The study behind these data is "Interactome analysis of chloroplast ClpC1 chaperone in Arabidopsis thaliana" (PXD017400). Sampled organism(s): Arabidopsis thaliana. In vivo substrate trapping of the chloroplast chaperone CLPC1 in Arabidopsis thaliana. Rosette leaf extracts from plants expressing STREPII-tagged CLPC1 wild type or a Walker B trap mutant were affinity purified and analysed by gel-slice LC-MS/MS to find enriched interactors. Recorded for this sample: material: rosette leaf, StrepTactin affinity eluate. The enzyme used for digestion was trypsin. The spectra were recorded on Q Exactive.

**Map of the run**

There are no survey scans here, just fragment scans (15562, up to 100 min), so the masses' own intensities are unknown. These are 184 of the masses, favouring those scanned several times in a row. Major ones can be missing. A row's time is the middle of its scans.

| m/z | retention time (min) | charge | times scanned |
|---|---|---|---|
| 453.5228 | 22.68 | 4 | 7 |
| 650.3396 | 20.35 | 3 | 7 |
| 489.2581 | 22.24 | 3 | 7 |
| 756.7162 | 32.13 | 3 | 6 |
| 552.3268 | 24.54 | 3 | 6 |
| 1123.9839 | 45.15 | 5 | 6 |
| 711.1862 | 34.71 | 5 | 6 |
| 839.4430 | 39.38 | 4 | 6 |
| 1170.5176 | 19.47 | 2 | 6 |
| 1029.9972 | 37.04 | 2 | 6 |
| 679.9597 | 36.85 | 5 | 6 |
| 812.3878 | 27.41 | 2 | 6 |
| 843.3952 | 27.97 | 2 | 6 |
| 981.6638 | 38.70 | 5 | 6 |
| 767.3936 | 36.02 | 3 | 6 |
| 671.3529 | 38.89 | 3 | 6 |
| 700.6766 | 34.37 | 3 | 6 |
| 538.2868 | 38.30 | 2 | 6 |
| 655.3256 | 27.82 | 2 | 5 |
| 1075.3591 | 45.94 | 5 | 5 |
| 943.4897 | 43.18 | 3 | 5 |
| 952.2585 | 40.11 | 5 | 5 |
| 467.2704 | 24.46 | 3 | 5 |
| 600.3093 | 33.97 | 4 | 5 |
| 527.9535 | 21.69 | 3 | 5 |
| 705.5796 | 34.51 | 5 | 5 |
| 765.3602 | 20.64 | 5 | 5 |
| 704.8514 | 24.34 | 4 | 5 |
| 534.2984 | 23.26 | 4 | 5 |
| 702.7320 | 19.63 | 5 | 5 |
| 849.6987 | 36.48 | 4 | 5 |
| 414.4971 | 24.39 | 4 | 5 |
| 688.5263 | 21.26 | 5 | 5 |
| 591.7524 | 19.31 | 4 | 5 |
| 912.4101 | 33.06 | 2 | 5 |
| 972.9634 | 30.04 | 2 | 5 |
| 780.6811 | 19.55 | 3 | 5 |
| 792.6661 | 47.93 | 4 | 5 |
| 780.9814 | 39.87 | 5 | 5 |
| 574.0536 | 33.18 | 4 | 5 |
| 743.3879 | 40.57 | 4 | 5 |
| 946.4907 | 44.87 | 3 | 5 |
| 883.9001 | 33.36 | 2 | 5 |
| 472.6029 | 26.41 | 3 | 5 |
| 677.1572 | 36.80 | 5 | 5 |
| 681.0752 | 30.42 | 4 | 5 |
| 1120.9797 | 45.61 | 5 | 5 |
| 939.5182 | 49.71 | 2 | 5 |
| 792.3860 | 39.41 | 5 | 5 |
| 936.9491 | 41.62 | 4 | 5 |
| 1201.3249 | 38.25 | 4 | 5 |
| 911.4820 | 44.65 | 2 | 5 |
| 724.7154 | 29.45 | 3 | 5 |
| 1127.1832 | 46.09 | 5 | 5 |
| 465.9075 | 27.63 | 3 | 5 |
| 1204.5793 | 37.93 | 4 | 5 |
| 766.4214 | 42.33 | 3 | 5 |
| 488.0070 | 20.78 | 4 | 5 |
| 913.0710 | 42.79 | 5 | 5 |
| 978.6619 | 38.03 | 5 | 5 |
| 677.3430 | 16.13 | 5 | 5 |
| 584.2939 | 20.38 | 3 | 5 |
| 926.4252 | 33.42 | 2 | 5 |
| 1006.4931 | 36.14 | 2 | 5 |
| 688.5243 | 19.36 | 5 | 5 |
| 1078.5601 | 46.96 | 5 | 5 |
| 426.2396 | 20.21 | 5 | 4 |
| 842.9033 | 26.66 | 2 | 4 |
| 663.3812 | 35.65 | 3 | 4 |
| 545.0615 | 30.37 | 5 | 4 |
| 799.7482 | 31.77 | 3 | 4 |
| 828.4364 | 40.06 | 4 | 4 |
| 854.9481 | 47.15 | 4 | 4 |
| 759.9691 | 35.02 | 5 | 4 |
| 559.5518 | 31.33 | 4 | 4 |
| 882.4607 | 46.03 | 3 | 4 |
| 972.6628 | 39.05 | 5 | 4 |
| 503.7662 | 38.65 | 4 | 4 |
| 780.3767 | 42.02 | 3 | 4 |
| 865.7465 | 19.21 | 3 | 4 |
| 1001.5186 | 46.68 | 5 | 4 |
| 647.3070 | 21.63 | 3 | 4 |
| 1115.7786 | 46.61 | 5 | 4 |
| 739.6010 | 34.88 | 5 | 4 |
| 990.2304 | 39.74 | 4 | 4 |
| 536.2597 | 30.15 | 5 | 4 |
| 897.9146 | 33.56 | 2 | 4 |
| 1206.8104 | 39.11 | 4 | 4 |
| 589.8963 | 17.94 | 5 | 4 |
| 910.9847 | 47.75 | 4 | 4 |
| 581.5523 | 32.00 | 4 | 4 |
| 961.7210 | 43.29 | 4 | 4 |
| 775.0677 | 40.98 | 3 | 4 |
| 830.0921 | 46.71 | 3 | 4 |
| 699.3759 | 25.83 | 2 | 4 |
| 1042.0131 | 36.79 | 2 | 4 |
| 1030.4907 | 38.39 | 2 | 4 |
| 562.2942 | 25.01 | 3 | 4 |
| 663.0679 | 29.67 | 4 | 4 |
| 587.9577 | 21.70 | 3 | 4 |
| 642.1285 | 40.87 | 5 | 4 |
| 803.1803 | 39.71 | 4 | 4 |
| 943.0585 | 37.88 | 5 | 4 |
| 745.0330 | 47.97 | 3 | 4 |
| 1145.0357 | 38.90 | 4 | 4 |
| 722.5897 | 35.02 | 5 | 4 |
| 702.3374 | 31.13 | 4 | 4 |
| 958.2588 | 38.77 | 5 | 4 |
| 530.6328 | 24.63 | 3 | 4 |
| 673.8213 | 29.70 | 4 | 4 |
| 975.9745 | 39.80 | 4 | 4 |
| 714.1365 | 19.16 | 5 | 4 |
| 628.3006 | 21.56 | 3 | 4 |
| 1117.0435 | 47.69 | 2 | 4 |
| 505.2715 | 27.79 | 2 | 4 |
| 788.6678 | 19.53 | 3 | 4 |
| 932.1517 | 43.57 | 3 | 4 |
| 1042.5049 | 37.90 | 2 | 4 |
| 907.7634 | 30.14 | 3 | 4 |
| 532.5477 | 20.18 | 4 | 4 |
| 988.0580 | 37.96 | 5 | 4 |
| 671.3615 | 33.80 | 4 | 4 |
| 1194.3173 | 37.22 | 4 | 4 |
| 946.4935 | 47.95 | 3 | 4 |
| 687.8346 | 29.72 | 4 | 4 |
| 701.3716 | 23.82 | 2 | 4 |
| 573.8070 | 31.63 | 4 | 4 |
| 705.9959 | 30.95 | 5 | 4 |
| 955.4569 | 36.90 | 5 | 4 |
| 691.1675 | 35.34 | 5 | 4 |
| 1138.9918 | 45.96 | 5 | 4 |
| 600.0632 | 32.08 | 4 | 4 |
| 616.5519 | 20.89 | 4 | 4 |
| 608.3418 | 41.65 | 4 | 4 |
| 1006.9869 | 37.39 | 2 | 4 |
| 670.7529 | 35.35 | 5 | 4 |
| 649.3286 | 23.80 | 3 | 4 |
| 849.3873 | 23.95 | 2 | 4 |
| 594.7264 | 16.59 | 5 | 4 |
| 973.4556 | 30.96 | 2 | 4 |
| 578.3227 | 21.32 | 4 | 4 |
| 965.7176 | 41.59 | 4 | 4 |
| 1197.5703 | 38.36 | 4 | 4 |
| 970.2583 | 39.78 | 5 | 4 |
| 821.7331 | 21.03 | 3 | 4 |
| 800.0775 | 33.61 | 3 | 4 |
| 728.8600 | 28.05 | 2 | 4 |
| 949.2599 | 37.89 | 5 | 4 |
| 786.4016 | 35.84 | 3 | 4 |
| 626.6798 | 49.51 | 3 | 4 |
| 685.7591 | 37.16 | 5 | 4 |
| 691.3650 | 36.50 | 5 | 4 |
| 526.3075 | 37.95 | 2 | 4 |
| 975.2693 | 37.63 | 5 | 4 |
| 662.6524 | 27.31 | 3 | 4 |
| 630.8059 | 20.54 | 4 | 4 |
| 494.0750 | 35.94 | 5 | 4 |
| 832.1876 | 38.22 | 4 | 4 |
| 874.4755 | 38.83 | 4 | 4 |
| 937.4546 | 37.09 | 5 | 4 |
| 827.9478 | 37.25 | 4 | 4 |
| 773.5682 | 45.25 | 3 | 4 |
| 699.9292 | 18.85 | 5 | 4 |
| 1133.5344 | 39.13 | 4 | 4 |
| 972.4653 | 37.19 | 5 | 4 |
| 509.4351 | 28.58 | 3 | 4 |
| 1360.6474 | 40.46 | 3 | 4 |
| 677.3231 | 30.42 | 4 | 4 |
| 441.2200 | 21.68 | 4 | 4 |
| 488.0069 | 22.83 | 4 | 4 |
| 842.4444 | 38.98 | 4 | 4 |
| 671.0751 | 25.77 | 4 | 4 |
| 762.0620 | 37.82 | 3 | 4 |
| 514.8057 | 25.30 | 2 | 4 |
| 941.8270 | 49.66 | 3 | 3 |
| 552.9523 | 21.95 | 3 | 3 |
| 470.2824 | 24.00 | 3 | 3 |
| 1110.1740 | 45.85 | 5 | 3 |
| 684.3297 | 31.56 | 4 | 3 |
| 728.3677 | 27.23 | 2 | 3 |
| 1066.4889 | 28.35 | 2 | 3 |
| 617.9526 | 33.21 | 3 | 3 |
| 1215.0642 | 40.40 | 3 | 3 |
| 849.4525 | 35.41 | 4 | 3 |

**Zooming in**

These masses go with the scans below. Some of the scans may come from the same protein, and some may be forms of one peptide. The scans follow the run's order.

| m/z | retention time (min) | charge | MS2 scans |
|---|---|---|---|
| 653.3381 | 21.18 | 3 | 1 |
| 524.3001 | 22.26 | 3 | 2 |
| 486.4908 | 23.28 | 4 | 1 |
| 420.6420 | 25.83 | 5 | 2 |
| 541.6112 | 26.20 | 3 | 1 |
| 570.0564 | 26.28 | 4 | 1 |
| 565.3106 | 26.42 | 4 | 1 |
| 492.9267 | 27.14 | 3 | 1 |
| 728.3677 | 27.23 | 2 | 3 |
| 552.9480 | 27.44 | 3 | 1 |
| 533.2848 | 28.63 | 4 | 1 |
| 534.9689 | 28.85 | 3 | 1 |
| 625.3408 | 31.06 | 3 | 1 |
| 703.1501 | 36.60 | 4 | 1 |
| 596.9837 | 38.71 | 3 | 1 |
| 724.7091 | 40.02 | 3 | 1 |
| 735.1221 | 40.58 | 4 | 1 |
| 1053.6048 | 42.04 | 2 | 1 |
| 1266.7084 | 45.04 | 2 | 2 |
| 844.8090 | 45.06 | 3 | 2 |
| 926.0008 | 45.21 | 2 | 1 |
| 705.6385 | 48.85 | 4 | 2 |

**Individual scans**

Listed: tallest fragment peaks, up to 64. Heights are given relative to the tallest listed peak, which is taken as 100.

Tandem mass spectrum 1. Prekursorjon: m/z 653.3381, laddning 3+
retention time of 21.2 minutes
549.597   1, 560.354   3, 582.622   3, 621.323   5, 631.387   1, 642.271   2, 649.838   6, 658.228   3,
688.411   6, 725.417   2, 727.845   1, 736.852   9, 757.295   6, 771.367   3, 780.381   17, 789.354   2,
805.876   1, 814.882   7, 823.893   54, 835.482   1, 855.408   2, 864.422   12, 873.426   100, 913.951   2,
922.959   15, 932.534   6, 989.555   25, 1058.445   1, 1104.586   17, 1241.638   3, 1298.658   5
Ion assignments: 549.60 [y16+++], 560.35 [y5], 582.62 [y17+++], 621.32 [y12++], 631.39 [y6], 649.84 [y13++], 688.41 [y7], 727.85 [y14-H2O++], 736.85 [y14++], 771.37 [y15-H2O++], 780.38 [y15++], 814.88 [y16-H2O++], 823.89 [y16++], 835.48 [y8], 864.42 [y17-H2O++], 873.43 [y17++], 913.95 [y18-H2O++], 922.96 [y18++], 932.53 [y9], 989.56 [y10], 1104.59 [y11], 1241.64 [y12], 1298.66 [y13]
Proposed peptide: IVVSSC[+71.0371]GHDGPFGATGVKR (90%)

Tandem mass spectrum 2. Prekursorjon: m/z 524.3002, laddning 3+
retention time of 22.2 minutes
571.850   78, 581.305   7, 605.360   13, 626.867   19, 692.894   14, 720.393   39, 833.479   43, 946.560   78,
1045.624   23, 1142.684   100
Ion assignments: 571.85 [y11++], 605.36 [y6], 626.87 [y12-H2O++], 692.89 [y14++], 720.39 [y7], 833.48 [y8], 946.56 [y9], 1045.62 [y10], 1142.68 [y11]
Proposed peptide: SVGGQPVLIDSVKGSK (90%)

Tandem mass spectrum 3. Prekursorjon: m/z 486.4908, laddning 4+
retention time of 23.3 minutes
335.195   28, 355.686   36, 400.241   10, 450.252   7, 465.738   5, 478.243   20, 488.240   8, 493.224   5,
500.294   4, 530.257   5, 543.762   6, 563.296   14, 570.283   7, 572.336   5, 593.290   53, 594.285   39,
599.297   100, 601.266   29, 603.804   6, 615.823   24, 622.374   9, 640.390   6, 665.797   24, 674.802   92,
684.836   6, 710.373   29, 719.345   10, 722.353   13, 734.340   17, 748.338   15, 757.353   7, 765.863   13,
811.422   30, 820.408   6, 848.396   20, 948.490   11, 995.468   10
Ion assignments: 335.20 [y3], 355.69 [y6++], 450.25 [a4], 465.74 [y8-H2O++], 478.24 [b4], 530.26 [y9-H2O++], 570.28 [y14+++], 594.29 [y10-H2O++], 599.30 [y15+++], 665.80 [b11-H2O++], 674.80 [b11++], 684.84 [y11++], 710.37 [y6], 748.34 [b12++], 811.42 [y7], 848.40 [b14++], 948.49 [y8], 995.47 [b8]
Proposed peptide: FSRSPYQEHTDFLSTK (99%)

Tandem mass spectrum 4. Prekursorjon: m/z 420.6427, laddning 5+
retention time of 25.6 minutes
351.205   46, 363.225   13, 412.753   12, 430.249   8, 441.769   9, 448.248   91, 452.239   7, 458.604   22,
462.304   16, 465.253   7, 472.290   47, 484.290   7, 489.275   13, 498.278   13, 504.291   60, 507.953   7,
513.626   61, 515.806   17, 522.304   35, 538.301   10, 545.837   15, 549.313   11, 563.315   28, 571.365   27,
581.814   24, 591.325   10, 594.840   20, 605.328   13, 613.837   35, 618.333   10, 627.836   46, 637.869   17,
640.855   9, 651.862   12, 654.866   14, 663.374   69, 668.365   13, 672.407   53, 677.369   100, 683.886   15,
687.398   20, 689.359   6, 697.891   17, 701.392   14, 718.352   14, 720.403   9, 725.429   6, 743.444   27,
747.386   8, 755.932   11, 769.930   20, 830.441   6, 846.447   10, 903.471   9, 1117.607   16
Ion assignments: 351.21 [y3], 430.25 [y4-H2O], 448.25 [y4], 452.24 [b8++], 484.29 [y9++], 513.63 [b14+++], 651.86 [b12++], 701.39 [b13++], 769.93 [b14++], 903.47 [b8]
Proposed peptide: GKVEFRADKTGIVHIPFGK (90%)

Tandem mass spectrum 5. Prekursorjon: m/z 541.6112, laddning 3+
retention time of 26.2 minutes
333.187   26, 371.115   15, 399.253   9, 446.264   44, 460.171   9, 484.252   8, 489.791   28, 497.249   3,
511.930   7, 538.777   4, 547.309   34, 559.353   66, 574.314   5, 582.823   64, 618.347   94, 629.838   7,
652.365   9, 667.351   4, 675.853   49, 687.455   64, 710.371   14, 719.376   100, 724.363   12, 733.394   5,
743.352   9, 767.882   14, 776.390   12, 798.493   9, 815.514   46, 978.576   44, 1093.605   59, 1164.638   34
Ion assignments: 333.19 [y3], 371.12 [b4-NH3], 399.25 [y7-H2O++], 446.26 [y4], 489.79 [y8++], 547.31 [y9++], 559.35 [y5], 574.31 [y10-NH3++], 582.82 [y10++], 618.35 [y11++], 667.35 [y12-NH3++], 675.85 [y12++], 687.46 [y6], 710.37 [y13-H2O++], 719.38 [y13++], 767.88 [y14-NH3++], 776.39 [y14++], 798.49 [y7-NH3], 815.51 [y7], 978.58 [y8], 1093.61 [y9], 1164.64 [y10]
Proposed peptide: ANSDAADYQKLLASR (99%)

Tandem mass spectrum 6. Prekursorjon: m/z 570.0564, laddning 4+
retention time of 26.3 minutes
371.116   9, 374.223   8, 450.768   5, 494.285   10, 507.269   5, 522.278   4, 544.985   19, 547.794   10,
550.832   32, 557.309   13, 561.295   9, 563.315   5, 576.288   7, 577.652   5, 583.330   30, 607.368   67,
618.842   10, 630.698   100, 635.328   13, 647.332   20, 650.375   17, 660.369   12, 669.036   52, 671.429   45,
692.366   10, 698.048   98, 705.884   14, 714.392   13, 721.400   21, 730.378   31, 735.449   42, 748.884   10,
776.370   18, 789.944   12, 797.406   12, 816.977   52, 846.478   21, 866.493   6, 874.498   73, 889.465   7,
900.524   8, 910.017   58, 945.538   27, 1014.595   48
Compared with scan 5, this peptide measures about 654.38 Da heavier. Shifted by that mass, divided by the ion's charge: that scan's y8++ to 816.98 (y13++ here), y9++ to 874.50 (y14++ here), y10++ to 910.02 (y15++ here), y11++ to 945.54 (y16++ here).
Ion assignments: 371.12 [b4-NH3], 494.29 [y8++], 544.99 [y13+++], 550.83 [y9++], 583.33 [y14+++], 607.37 [y10++], 630.70 [y16+++], 669.04 [y17+++], 671.43 [y11++], 698.05 [y18+++], 735.45 [y12++], 816.98 [y13++], 874.50 [y14++], 910.02 [y15++], 945.54 [y16++]
Proposed peptide: ANSDAADYQKLLASRLKEQR (99%)

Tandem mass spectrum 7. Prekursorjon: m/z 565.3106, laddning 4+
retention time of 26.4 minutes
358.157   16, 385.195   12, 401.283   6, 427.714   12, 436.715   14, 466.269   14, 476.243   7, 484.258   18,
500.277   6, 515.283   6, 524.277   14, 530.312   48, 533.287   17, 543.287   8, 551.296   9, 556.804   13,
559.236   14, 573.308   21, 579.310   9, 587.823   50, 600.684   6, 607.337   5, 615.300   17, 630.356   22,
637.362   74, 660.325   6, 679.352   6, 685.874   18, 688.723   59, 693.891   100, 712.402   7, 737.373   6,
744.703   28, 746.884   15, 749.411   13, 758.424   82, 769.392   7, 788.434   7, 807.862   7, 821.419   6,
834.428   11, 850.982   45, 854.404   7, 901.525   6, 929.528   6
Ion assignments: 358.16 [b3], 427.71 [b8-H2O++], 436.72 [b8++], 484.26 [b9-H2O++], 530.31 [y8++], 579.31 [y9-NH3++], 587.82 [y9++], 600.68 [y15+++], 615.30 [b6], 637.36 [y10++], 688.72 [y17+++], 693.89 [y11++], 749.41 [y12-H2O++], 758.42 [y12++], 850.98 [y14++], 854.40 [b8-H2O]
Proposed peptide: GHYTVGKEIVDLC[+57.0215]LDRVRK (99%)

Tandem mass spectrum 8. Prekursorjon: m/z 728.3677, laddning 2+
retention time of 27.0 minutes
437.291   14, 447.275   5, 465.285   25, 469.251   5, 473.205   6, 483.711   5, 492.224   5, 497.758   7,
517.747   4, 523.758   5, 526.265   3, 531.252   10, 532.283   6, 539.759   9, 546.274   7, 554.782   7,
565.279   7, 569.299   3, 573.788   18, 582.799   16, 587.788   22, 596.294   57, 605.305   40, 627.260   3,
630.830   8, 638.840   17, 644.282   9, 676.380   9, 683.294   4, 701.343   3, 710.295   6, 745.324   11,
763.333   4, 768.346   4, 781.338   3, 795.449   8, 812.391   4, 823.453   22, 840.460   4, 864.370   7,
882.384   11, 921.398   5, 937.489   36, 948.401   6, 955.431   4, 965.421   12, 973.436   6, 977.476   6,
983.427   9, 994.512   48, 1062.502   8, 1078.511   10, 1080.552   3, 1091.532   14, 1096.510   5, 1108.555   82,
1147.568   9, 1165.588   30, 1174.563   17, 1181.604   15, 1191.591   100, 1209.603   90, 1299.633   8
Ion assignments: no assignments
Proposed peptide: no peptide assigned

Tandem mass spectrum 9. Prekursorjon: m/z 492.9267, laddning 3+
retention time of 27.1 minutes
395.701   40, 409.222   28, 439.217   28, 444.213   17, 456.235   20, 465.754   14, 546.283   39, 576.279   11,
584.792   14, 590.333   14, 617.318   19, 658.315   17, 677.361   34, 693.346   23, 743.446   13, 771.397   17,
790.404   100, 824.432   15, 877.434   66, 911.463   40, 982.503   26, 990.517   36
Ion assignments: 395.70 [y6++], 409.22 [y3], 439.22 [y7++], 546.28 [y4], 617.32 [y11++], 693.35 [y5], 790.40 [y6], 877.43 [y7], 990.52 [y8]
Proposed peptide: DKSGVLSPFHFSR (99%)

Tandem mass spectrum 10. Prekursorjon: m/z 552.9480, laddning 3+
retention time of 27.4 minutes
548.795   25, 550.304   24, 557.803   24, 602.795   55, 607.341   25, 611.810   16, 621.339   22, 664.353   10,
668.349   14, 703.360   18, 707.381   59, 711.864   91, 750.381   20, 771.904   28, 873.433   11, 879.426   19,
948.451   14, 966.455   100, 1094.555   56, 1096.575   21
Ion assignments: 550.30 [y5], 611.81 [y11++], 621.34 [y6], 668.35 [y12++], 703.36 [y13-NH3++], 711.86 [y13++], 750.38 [y7], 879.43 [y8], 948.45 [y9-H2O], 966.46 [y9], 1094.56 [y10]
Proposed peptide: SFSLQKSEEAFNAAK (99%)

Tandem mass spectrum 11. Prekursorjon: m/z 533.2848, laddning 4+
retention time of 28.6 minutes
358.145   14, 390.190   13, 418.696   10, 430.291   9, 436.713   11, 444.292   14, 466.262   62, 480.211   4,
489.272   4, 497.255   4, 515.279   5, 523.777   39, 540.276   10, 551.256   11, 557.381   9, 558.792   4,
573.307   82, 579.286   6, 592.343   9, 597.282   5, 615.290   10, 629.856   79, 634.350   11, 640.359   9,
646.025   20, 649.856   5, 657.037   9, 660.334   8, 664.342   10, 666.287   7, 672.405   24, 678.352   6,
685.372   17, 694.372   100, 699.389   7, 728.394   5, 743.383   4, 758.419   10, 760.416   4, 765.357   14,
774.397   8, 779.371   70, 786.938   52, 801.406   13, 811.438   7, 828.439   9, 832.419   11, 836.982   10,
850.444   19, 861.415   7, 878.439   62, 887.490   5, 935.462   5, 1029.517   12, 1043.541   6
Relative to scan 7, this peptide measures about 128.10 Da lighter. The peaks in common include that scan's b6 and b8++. Shifted by that mass, divided by the ion's charge: that scan's y8++ to 466.26 (y7++ here), y9++ to 523.78 (y8++ here), y10++ to 573.31 (y9++ here), y12++ to 694.37 (y11++ here), y14++ to 786.94 (y13++ here).
Ion assignments: 358.15 [b3], 430.29 [y3], 436.71 [b8++], 466.26 [y7++], 523.78 [y8++], 573.31 [y9++], 597.28 [b6-H2O], 615.29 [b6], 629.86 [y10++], 646.03 [y16+++], 685.37 [y11-H2O++], 694.37 [y11++], 743.38 [b7], 758.42 [y12++], 786.94 [y13++], 801.41 [y6-NH3], 1029.52 [y8-NH3]
Proposed peptide: GHYTVGKEIVDLC[+57.0215]LDRVR (99%)

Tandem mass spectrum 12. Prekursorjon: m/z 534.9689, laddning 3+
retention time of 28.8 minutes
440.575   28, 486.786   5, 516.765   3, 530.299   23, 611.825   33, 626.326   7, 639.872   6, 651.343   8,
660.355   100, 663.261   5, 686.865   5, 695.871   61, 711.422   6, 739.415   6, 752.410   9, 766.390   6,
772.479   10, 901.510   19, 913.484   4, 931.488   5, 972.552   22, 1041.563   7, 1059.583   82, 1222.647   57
Ion assignments: 440.58 [y12+++], 486.79 [y9++], 530.30 [y10++], 611.83 [y11++], 651.34 [y12-H2O++], 660.36 [y12++], 663.26 [internal-PYSAED], 686.87 [y13-H2O++], 695.87 [y13++], 752.41 [y14++], 772.48 [y7], 901.51 [y8], 972.55 [y9], 1041.56 [y10-H2O], 1059.58 [y10], 1222.65 [y11]
Proposed peptide: VLAPYSAEDARGLLK (99%)

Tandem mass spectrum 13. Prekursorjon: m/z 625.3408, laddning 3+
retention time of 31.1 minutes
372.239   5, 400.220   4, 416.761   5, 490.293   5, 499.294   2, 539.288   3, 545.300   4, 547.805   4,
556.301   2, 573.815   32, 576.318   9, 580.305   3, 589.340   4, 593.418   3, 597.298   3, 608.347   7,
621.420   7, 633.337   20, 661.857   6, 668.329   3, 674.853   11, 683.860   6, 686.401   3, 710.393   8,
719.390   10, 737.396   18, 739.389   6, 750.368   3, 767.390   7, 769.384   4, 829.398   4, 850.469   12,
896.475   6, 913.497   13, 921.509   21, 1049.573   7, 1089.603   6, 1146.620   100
Ion assignments: 400.22 [internal-TANI], 539.29 [internal-PQAIE], 573.82 [y9++], 597.30 [b7-H2O], 608.35 [y4], 668.33 [internal-PQAIEE], 710.39 [b8-H2O], 719.39 [y5-H2O], 737.40 [y5], 850.47 [y6], 921.51 [y7], 1049.57 [y8], 1146.62 [y9]
Proposed peptide: AGTVTANIPQAIEEFK[+57.0215]K (25%); else AGTVTANIPQAIEE[+57.0215]FKK (10%)
The site of the modification is ambiguous.

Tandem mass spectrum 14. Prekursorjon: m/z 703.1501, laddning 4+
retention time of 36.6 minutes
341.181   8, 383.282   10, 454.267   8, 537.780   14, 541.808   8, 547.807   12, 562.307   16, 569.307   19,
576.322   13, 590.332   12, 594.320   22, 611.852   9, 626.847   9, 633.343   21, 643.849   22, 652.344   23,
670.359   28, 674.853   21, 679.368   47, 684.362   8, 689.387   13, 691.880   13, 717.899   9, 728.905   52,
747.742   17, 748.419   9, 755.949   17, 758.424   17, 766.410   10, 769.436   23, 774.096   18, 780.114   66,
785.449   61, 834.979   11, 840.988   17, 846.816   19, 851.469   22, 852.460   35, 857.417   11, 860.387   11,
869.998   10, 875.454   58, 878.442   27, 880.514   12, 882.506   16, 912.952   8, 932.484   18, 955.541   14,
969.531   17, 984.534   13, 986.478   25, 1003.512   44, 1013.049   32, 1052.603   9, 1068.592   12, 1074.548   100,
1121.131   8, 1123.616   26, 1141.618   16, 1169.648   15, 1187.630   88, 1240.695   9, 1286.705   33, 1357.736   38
Ion assignments: 341.18 [b4-H2O], 454.27 [b5-H2O], 537.78 [y10++], 562.31 [b12-H2O++], 569.31 [internal-PKGTGQ], 594.32 [y11++], 611.85 [b13-H2O++], 643.85 [y12++], 670.36 [y13-H2O++], 679.37 [y13++], 689.39 [y6], 728.91 [y14++], 747.74 [y22+++], 780.11 [y23+++], 785.45 [y15++], 834.98 [y16++], 846.82 [y25+++], 875.45 [y8], 969.53 [y19-NH3++], 986.48 [y9-NH3], 1003.51 [y9], 1052.60 [b22-NH3++], 1074.55 [y10], 1121.13 [y22++], 1123.62 [b12-H2O], 1141.62 [b12], 1169.65 [y23++], 1187.63 [y11], 1240.70 [b13], 1286.71 [y12], 1357.74 [y13]
Proposed peptide: ATVSLPKGTGQTVIVAVLAQGEKVDEAK (90%)

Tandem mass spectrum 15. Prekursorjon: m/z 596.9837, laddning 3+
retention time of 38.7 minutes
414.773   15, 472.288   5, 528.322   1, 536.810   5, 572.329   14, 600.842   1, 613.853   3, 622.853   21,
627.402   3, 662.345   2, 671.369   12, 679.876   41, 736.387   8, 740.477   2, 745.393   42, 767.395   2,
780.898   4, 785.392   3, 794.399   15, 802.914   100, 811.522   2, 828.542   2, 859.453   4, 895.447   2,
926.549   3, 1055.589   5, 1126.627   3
Ion assignments: 414.77 [y7++], 472.29 [y8++], 528.32 [y4-NH3], 536.81 [y9++], 572.33 [y10++], 613.85 [y11-H2O++], 622.85 [y11++], 627.40 [y5-NH3], 679.88 [y12++], 736.39 [y13-H2O++], 740.48 [y6-NH3], 745.39 [y13++], 794.40 [y14-NH3++], 802.91 [y14++], 811.52 [y7-NH3], 828.54 [y7], 859.45 [y15++], 926.55 [y8-NH3], 1055.59 [y9-NH3], 1126.63 [y10-NH3]
Proposed peptide: ALDMNTAEDAIVRLTR (99%)

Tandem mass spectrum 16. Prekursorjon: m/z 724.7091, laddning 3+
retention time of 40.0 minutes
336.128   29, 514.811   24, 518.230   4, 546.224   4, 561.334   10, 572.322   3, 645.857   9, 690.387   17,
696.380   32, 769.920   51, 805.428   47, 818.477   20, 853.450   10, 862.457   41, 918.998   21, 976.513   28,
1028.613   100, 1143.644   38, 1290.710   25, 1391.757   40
Ion assignments: 514.81 [y9++], 546.22 [b5-NH3], 561.33 [y5], 572.32 [y10++], 645.86 [y11++], 690.39 [y6], 696.38 [y12++], 769.92 [y13++], 805.43 [y14++], 818.48 [y7], 853.45 [y15-H2O++], 862.46 [y15++], 919.00 [y16++], 976.51 [y17++], 1028.61 [y9], 1143.64 [y10], 1290.71 [y11], 1391.76 [y12]
Proposed peptide: GYDLNAFTFDPIKESIVSR (99%)

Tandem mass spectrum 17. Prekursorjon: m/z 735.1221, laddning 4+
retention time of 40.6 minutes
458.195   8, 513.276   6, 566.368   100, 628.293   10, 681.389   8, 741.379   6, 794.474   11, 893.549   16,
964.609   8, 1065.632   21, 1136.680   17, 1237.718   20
Ion assignments: 513.28 [b6], 566.37 [y5], 628.29 [b7], 681.39 [y6], 741.38 [b8], 794.47 [y7], 893.55 [y8], 1065.63 [y10], 1136.68 [y11], 1237.72 [y12]
Proposed peptide: AVAAEADLDTEEDLEQTATAVLDPPKPK (90%)

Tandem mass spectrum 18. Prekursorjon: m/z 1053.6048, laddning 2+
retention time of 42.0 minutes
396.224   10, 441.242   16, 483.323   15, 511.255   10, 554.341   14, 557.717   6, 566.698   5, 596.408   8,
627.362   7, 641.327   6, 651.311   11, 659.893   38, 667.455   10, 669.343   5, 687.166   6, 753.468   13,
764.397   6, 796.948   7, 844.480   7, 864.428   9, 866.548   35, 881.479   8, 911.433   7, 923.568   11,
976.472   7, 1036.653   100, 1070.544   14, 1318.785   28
Ion assignments: 396.22 [internal-LPNA], 441.24 [b5], 511.26 [internal-PNAID], 554.34 [b6], 659.89 [b14++], 753.47 [b8], 844.48 [b18-NH3++], 866.55 [b9], 923.57 [b10], 1036.65 [b11], 1070.54 [y11], 1318.79 [b14]
Proposed peptide: AGQLALKALGLPNAIDGTLVGN (90%)

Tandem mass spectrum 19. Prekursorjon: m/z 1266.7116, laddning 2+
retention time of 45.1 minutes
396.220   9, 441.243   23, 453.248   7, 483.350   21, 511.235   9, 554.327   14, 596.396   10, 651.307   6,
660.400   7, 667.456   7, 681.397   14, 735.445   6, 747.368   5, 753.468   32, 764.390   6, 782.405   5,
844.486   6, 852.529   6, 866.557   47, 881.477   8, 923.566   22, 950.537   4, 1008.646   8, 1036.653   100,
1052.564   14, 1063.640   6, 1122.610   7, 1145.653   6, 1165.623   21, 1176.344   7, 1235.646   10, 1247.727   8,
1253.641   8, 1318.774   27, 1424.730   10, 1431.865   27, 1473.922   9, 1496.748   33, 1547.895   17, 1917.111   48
Relative to scan 18, the neutral mass is about 426.21 Da heavier. The peaks in common include that scan's b5, b6, b8, b9, b10, b11 and b14. Shifted by that mass: scan 18's y11 to 1496.75 (y15 here).
Ion assignments: 396.22 [internal-LPNA], 441.24 [b5], 554.33 [b6], 735.45 [b8-H2O], 753.47 [b8], 844.49 [b18-NH3++], 866.56 [b9], 923.57 [b10], 950.54 [b20-NH3++], 1036.65 [b11], 1247.73 [b13], 1318.77 [b14], 1431.87 [b15], 1496.75 [y15], 1917.11 [b20]
Proposed peptide: AGQLALKALGLPNAIDGTLVGNLSPE (90%)

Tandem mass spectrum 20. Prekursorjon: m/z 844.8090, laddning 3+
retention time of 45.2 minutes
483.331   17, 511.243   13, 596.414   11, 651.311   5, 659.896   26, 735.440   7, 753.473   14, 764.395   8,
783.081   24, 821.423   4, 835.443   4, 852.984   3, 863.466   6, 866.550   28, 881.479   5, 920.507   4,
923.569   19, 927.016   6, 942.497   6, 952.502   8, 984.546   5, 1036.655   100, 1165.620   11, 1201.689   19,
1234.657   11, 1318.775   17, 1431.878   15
Same neutral mass as scan 19, in a different charge state and at about the same time. The peaks in common include that scan's b8, b9, b10, b11, b14 and b15.
Ion assignments: 659.90 [b14++], 735.44 [b8-H2O], 753.47 [b8], 852.98 [b18++], 866.55 [b9], 923.57 [b10], 1036.66 [b11], 1318.78 [b14], 1431.88 [b15]
Proposed peptide: AGQLALKALGLPNAIDGTLVGNLSPE (90%)

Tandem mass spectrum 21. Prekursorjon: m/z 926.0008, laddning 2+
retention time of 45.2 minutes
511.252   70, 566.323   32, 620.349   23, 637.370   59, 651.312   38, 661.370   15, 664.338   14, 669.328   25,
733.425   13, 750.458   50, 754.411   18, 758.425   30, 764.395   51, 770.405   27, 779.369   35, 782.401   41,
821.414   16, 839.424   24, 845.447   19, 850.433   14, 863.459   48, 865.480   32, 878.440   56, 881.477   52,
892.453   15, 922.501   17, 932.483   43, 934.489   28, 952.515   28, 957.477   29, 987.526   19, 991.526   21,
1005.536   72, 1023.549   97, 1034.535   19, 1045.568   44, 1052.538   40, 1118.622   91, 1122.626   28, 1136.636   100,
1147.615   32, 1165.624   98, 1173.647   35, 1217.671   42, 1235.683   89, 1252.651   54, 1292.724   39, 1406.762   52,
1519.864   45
Ion assignments: 511.25 [internal-PNAID], 566.32 [b6], 620.35 [b7-NH3], 637.37 [b7], 733.43 [b8-NH3], 750.46 [b8], 865.48 [b9], 922.50 [b10], 1005.54 [b11-H2O], 1023.55 [b11], 1118.62 [b12-H2O], 1136.64 [b12], 1217.67 [b13-H2O], 1235.68 [b13], 1292.72 [b14], 1406.76 [b15], 1519.86 [b16]
Proposed peptide: ALGLPNAIDGTLVGNLSPE (99%)

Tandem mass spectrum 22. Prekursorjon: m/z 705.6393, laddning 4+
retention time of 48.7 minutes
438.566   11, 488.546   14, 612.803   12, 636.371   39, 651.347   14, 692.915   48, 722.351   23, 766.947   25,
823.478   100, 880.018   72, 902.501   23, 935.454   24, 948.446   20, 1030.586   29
Ion assignments: 636.37 [y12++], 692.92 [y13++], 823.48 [y15++], 880.02 [y16++], 902.50 [y8], 948.45 [b8], 1030.59 [y9]
Proposed peptide: VNFTEEDLLINFLAAVKSVETNKPK (90%)

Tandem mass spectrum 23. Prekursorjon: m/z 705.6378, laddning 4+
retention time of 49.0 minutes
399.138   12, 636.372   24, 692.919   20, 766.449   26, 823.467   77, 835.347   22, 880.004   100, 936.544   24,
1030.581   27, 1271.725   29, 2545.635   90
The same precursor as scan 22 and at about the same time. The peaks in common include that scan's y9, y12++, y13++, y15++ and y16++.
Ion assignments: 636.37 [y12++], 692.92 [y13++], 766.45 [y14++], 823.47 [y15++], 835.35 [b7], 880.00 [y16++], 936.54 [y17++], 1030.58 [y9], 1271.73 [y12]
Proposed peptide: VNFTEEDLLINFLAAVKSVETNKPK (90%)

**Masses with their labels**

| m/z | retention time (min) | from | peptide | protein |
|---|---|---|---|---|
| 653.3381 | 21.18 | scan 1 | IVVSSC[+71.0371]GHDGPFGATGVKR | THI1 |
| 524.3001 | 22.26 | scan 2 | SVGGQPVLIDSVKGSK | GSA1 |
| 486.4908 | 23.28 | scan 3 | FSRSPYQEHTDFLSTK | RPS2B (or a close relative) |
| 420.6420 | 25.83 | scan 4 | GKVEFRADKTGIVHIPFGK | RPL1 |
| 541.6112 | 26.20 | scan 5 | ANSDAADYQKLLASR | RPS6B (or a close relative) |
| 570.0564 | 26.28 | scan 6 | ANSDAADYQKLLASRLKEQR | RPS6B (or a close relative) |
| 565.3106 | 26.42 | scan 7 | GHYTVGKEIVDLC[+57.0215]LDRVRK | TUBA5 |
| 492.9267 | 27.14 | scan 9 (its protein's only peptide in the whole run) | DKSGVLSPFHFSR | CAD9 (rests on one peptide) |
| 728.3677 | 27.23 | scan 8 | unknown | - |
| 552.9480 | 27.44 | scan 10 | SFSLQKSEEAFNAAK | GSA1 |
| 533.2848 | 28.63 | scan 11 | GHYTVGKEIVDLC[+57.0215]LDRVR | TUBA5 |
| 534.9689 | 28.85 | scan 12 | VLAPYSAEDARGLLK | PDH2 |
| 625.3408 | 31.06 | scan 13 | AGTVTANIPQAIEEFK[+57.0215]K (only a guess) | RPL1, if the peptide is right |
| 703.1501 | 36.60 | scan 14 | ATVSLPKGTGQTVIVAVLAQGEKVDEAK | RPL1 |
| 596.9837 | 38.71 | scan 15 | ALDMNTAEDAIVRLTR | THI1 |
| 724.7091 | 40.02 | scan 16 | GYDLNAFTFDPIKESIVSR | THI1 |
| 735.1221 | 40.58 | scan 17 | AVAAEADLDTEEDLEQTATAVLDPPKPK | RPL1 |
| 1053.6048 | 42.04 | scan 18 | AGQLALKALGLPNAIDGTLVGN | THI1 |
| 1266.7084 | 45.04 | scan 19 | AGQLALKALGLPNAIDGTLVGNLSPE | THI1 |
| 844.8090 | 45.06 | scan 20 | AGQLALKALGLPNAIDGTLVGNLSPE | THI1 |
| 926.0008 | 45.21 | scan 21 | ALGLPNAIDGTLVGNLSPE | THI1 |
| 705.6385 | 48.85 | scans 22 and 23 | VNFTEEDLLINFLAAVKSVETNKPK | RPL1 |

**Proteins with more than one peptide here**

- Scans 1, 15, 16, 18, 19, 20 and 21: 6 peptides of Thiamine thiazole synthase, chloroplastic (THI1, Q38814). These scans cover residues 50-68, 226-244, 259-274 and 310-335 of its 349 residues.
- Scans 2 and 10: 2 peptides of Glutamate-1-semialdehyde 2,1-aminomutase 1, chloroplastic (GSA1, P42799). These scans cover residues 47-61 and 77-92 of its 474 residues.
- Scans 4, 14, 17, 22 and 23: 4 peptides of Large ribosomal subunit protein uL1c (RPL1, Q9LY66). These scans cover residues 71-98, 169-196 and 267-310 of its 346 residues. Scan 13 may belong here too.
- Scans 5 and 6: 2 peptides of Small ribosomal subunit protein eS6y (RPS6B, P51430). These scans cover residues 206-225 of its 249 residues. Each could also come from a close relative.
- Scans 7 and 11: 2 peptides of Tubulin alpha-5 chain (TUBA5, B9DHQ0). These scans cover residues 106-124 of its 450 residues.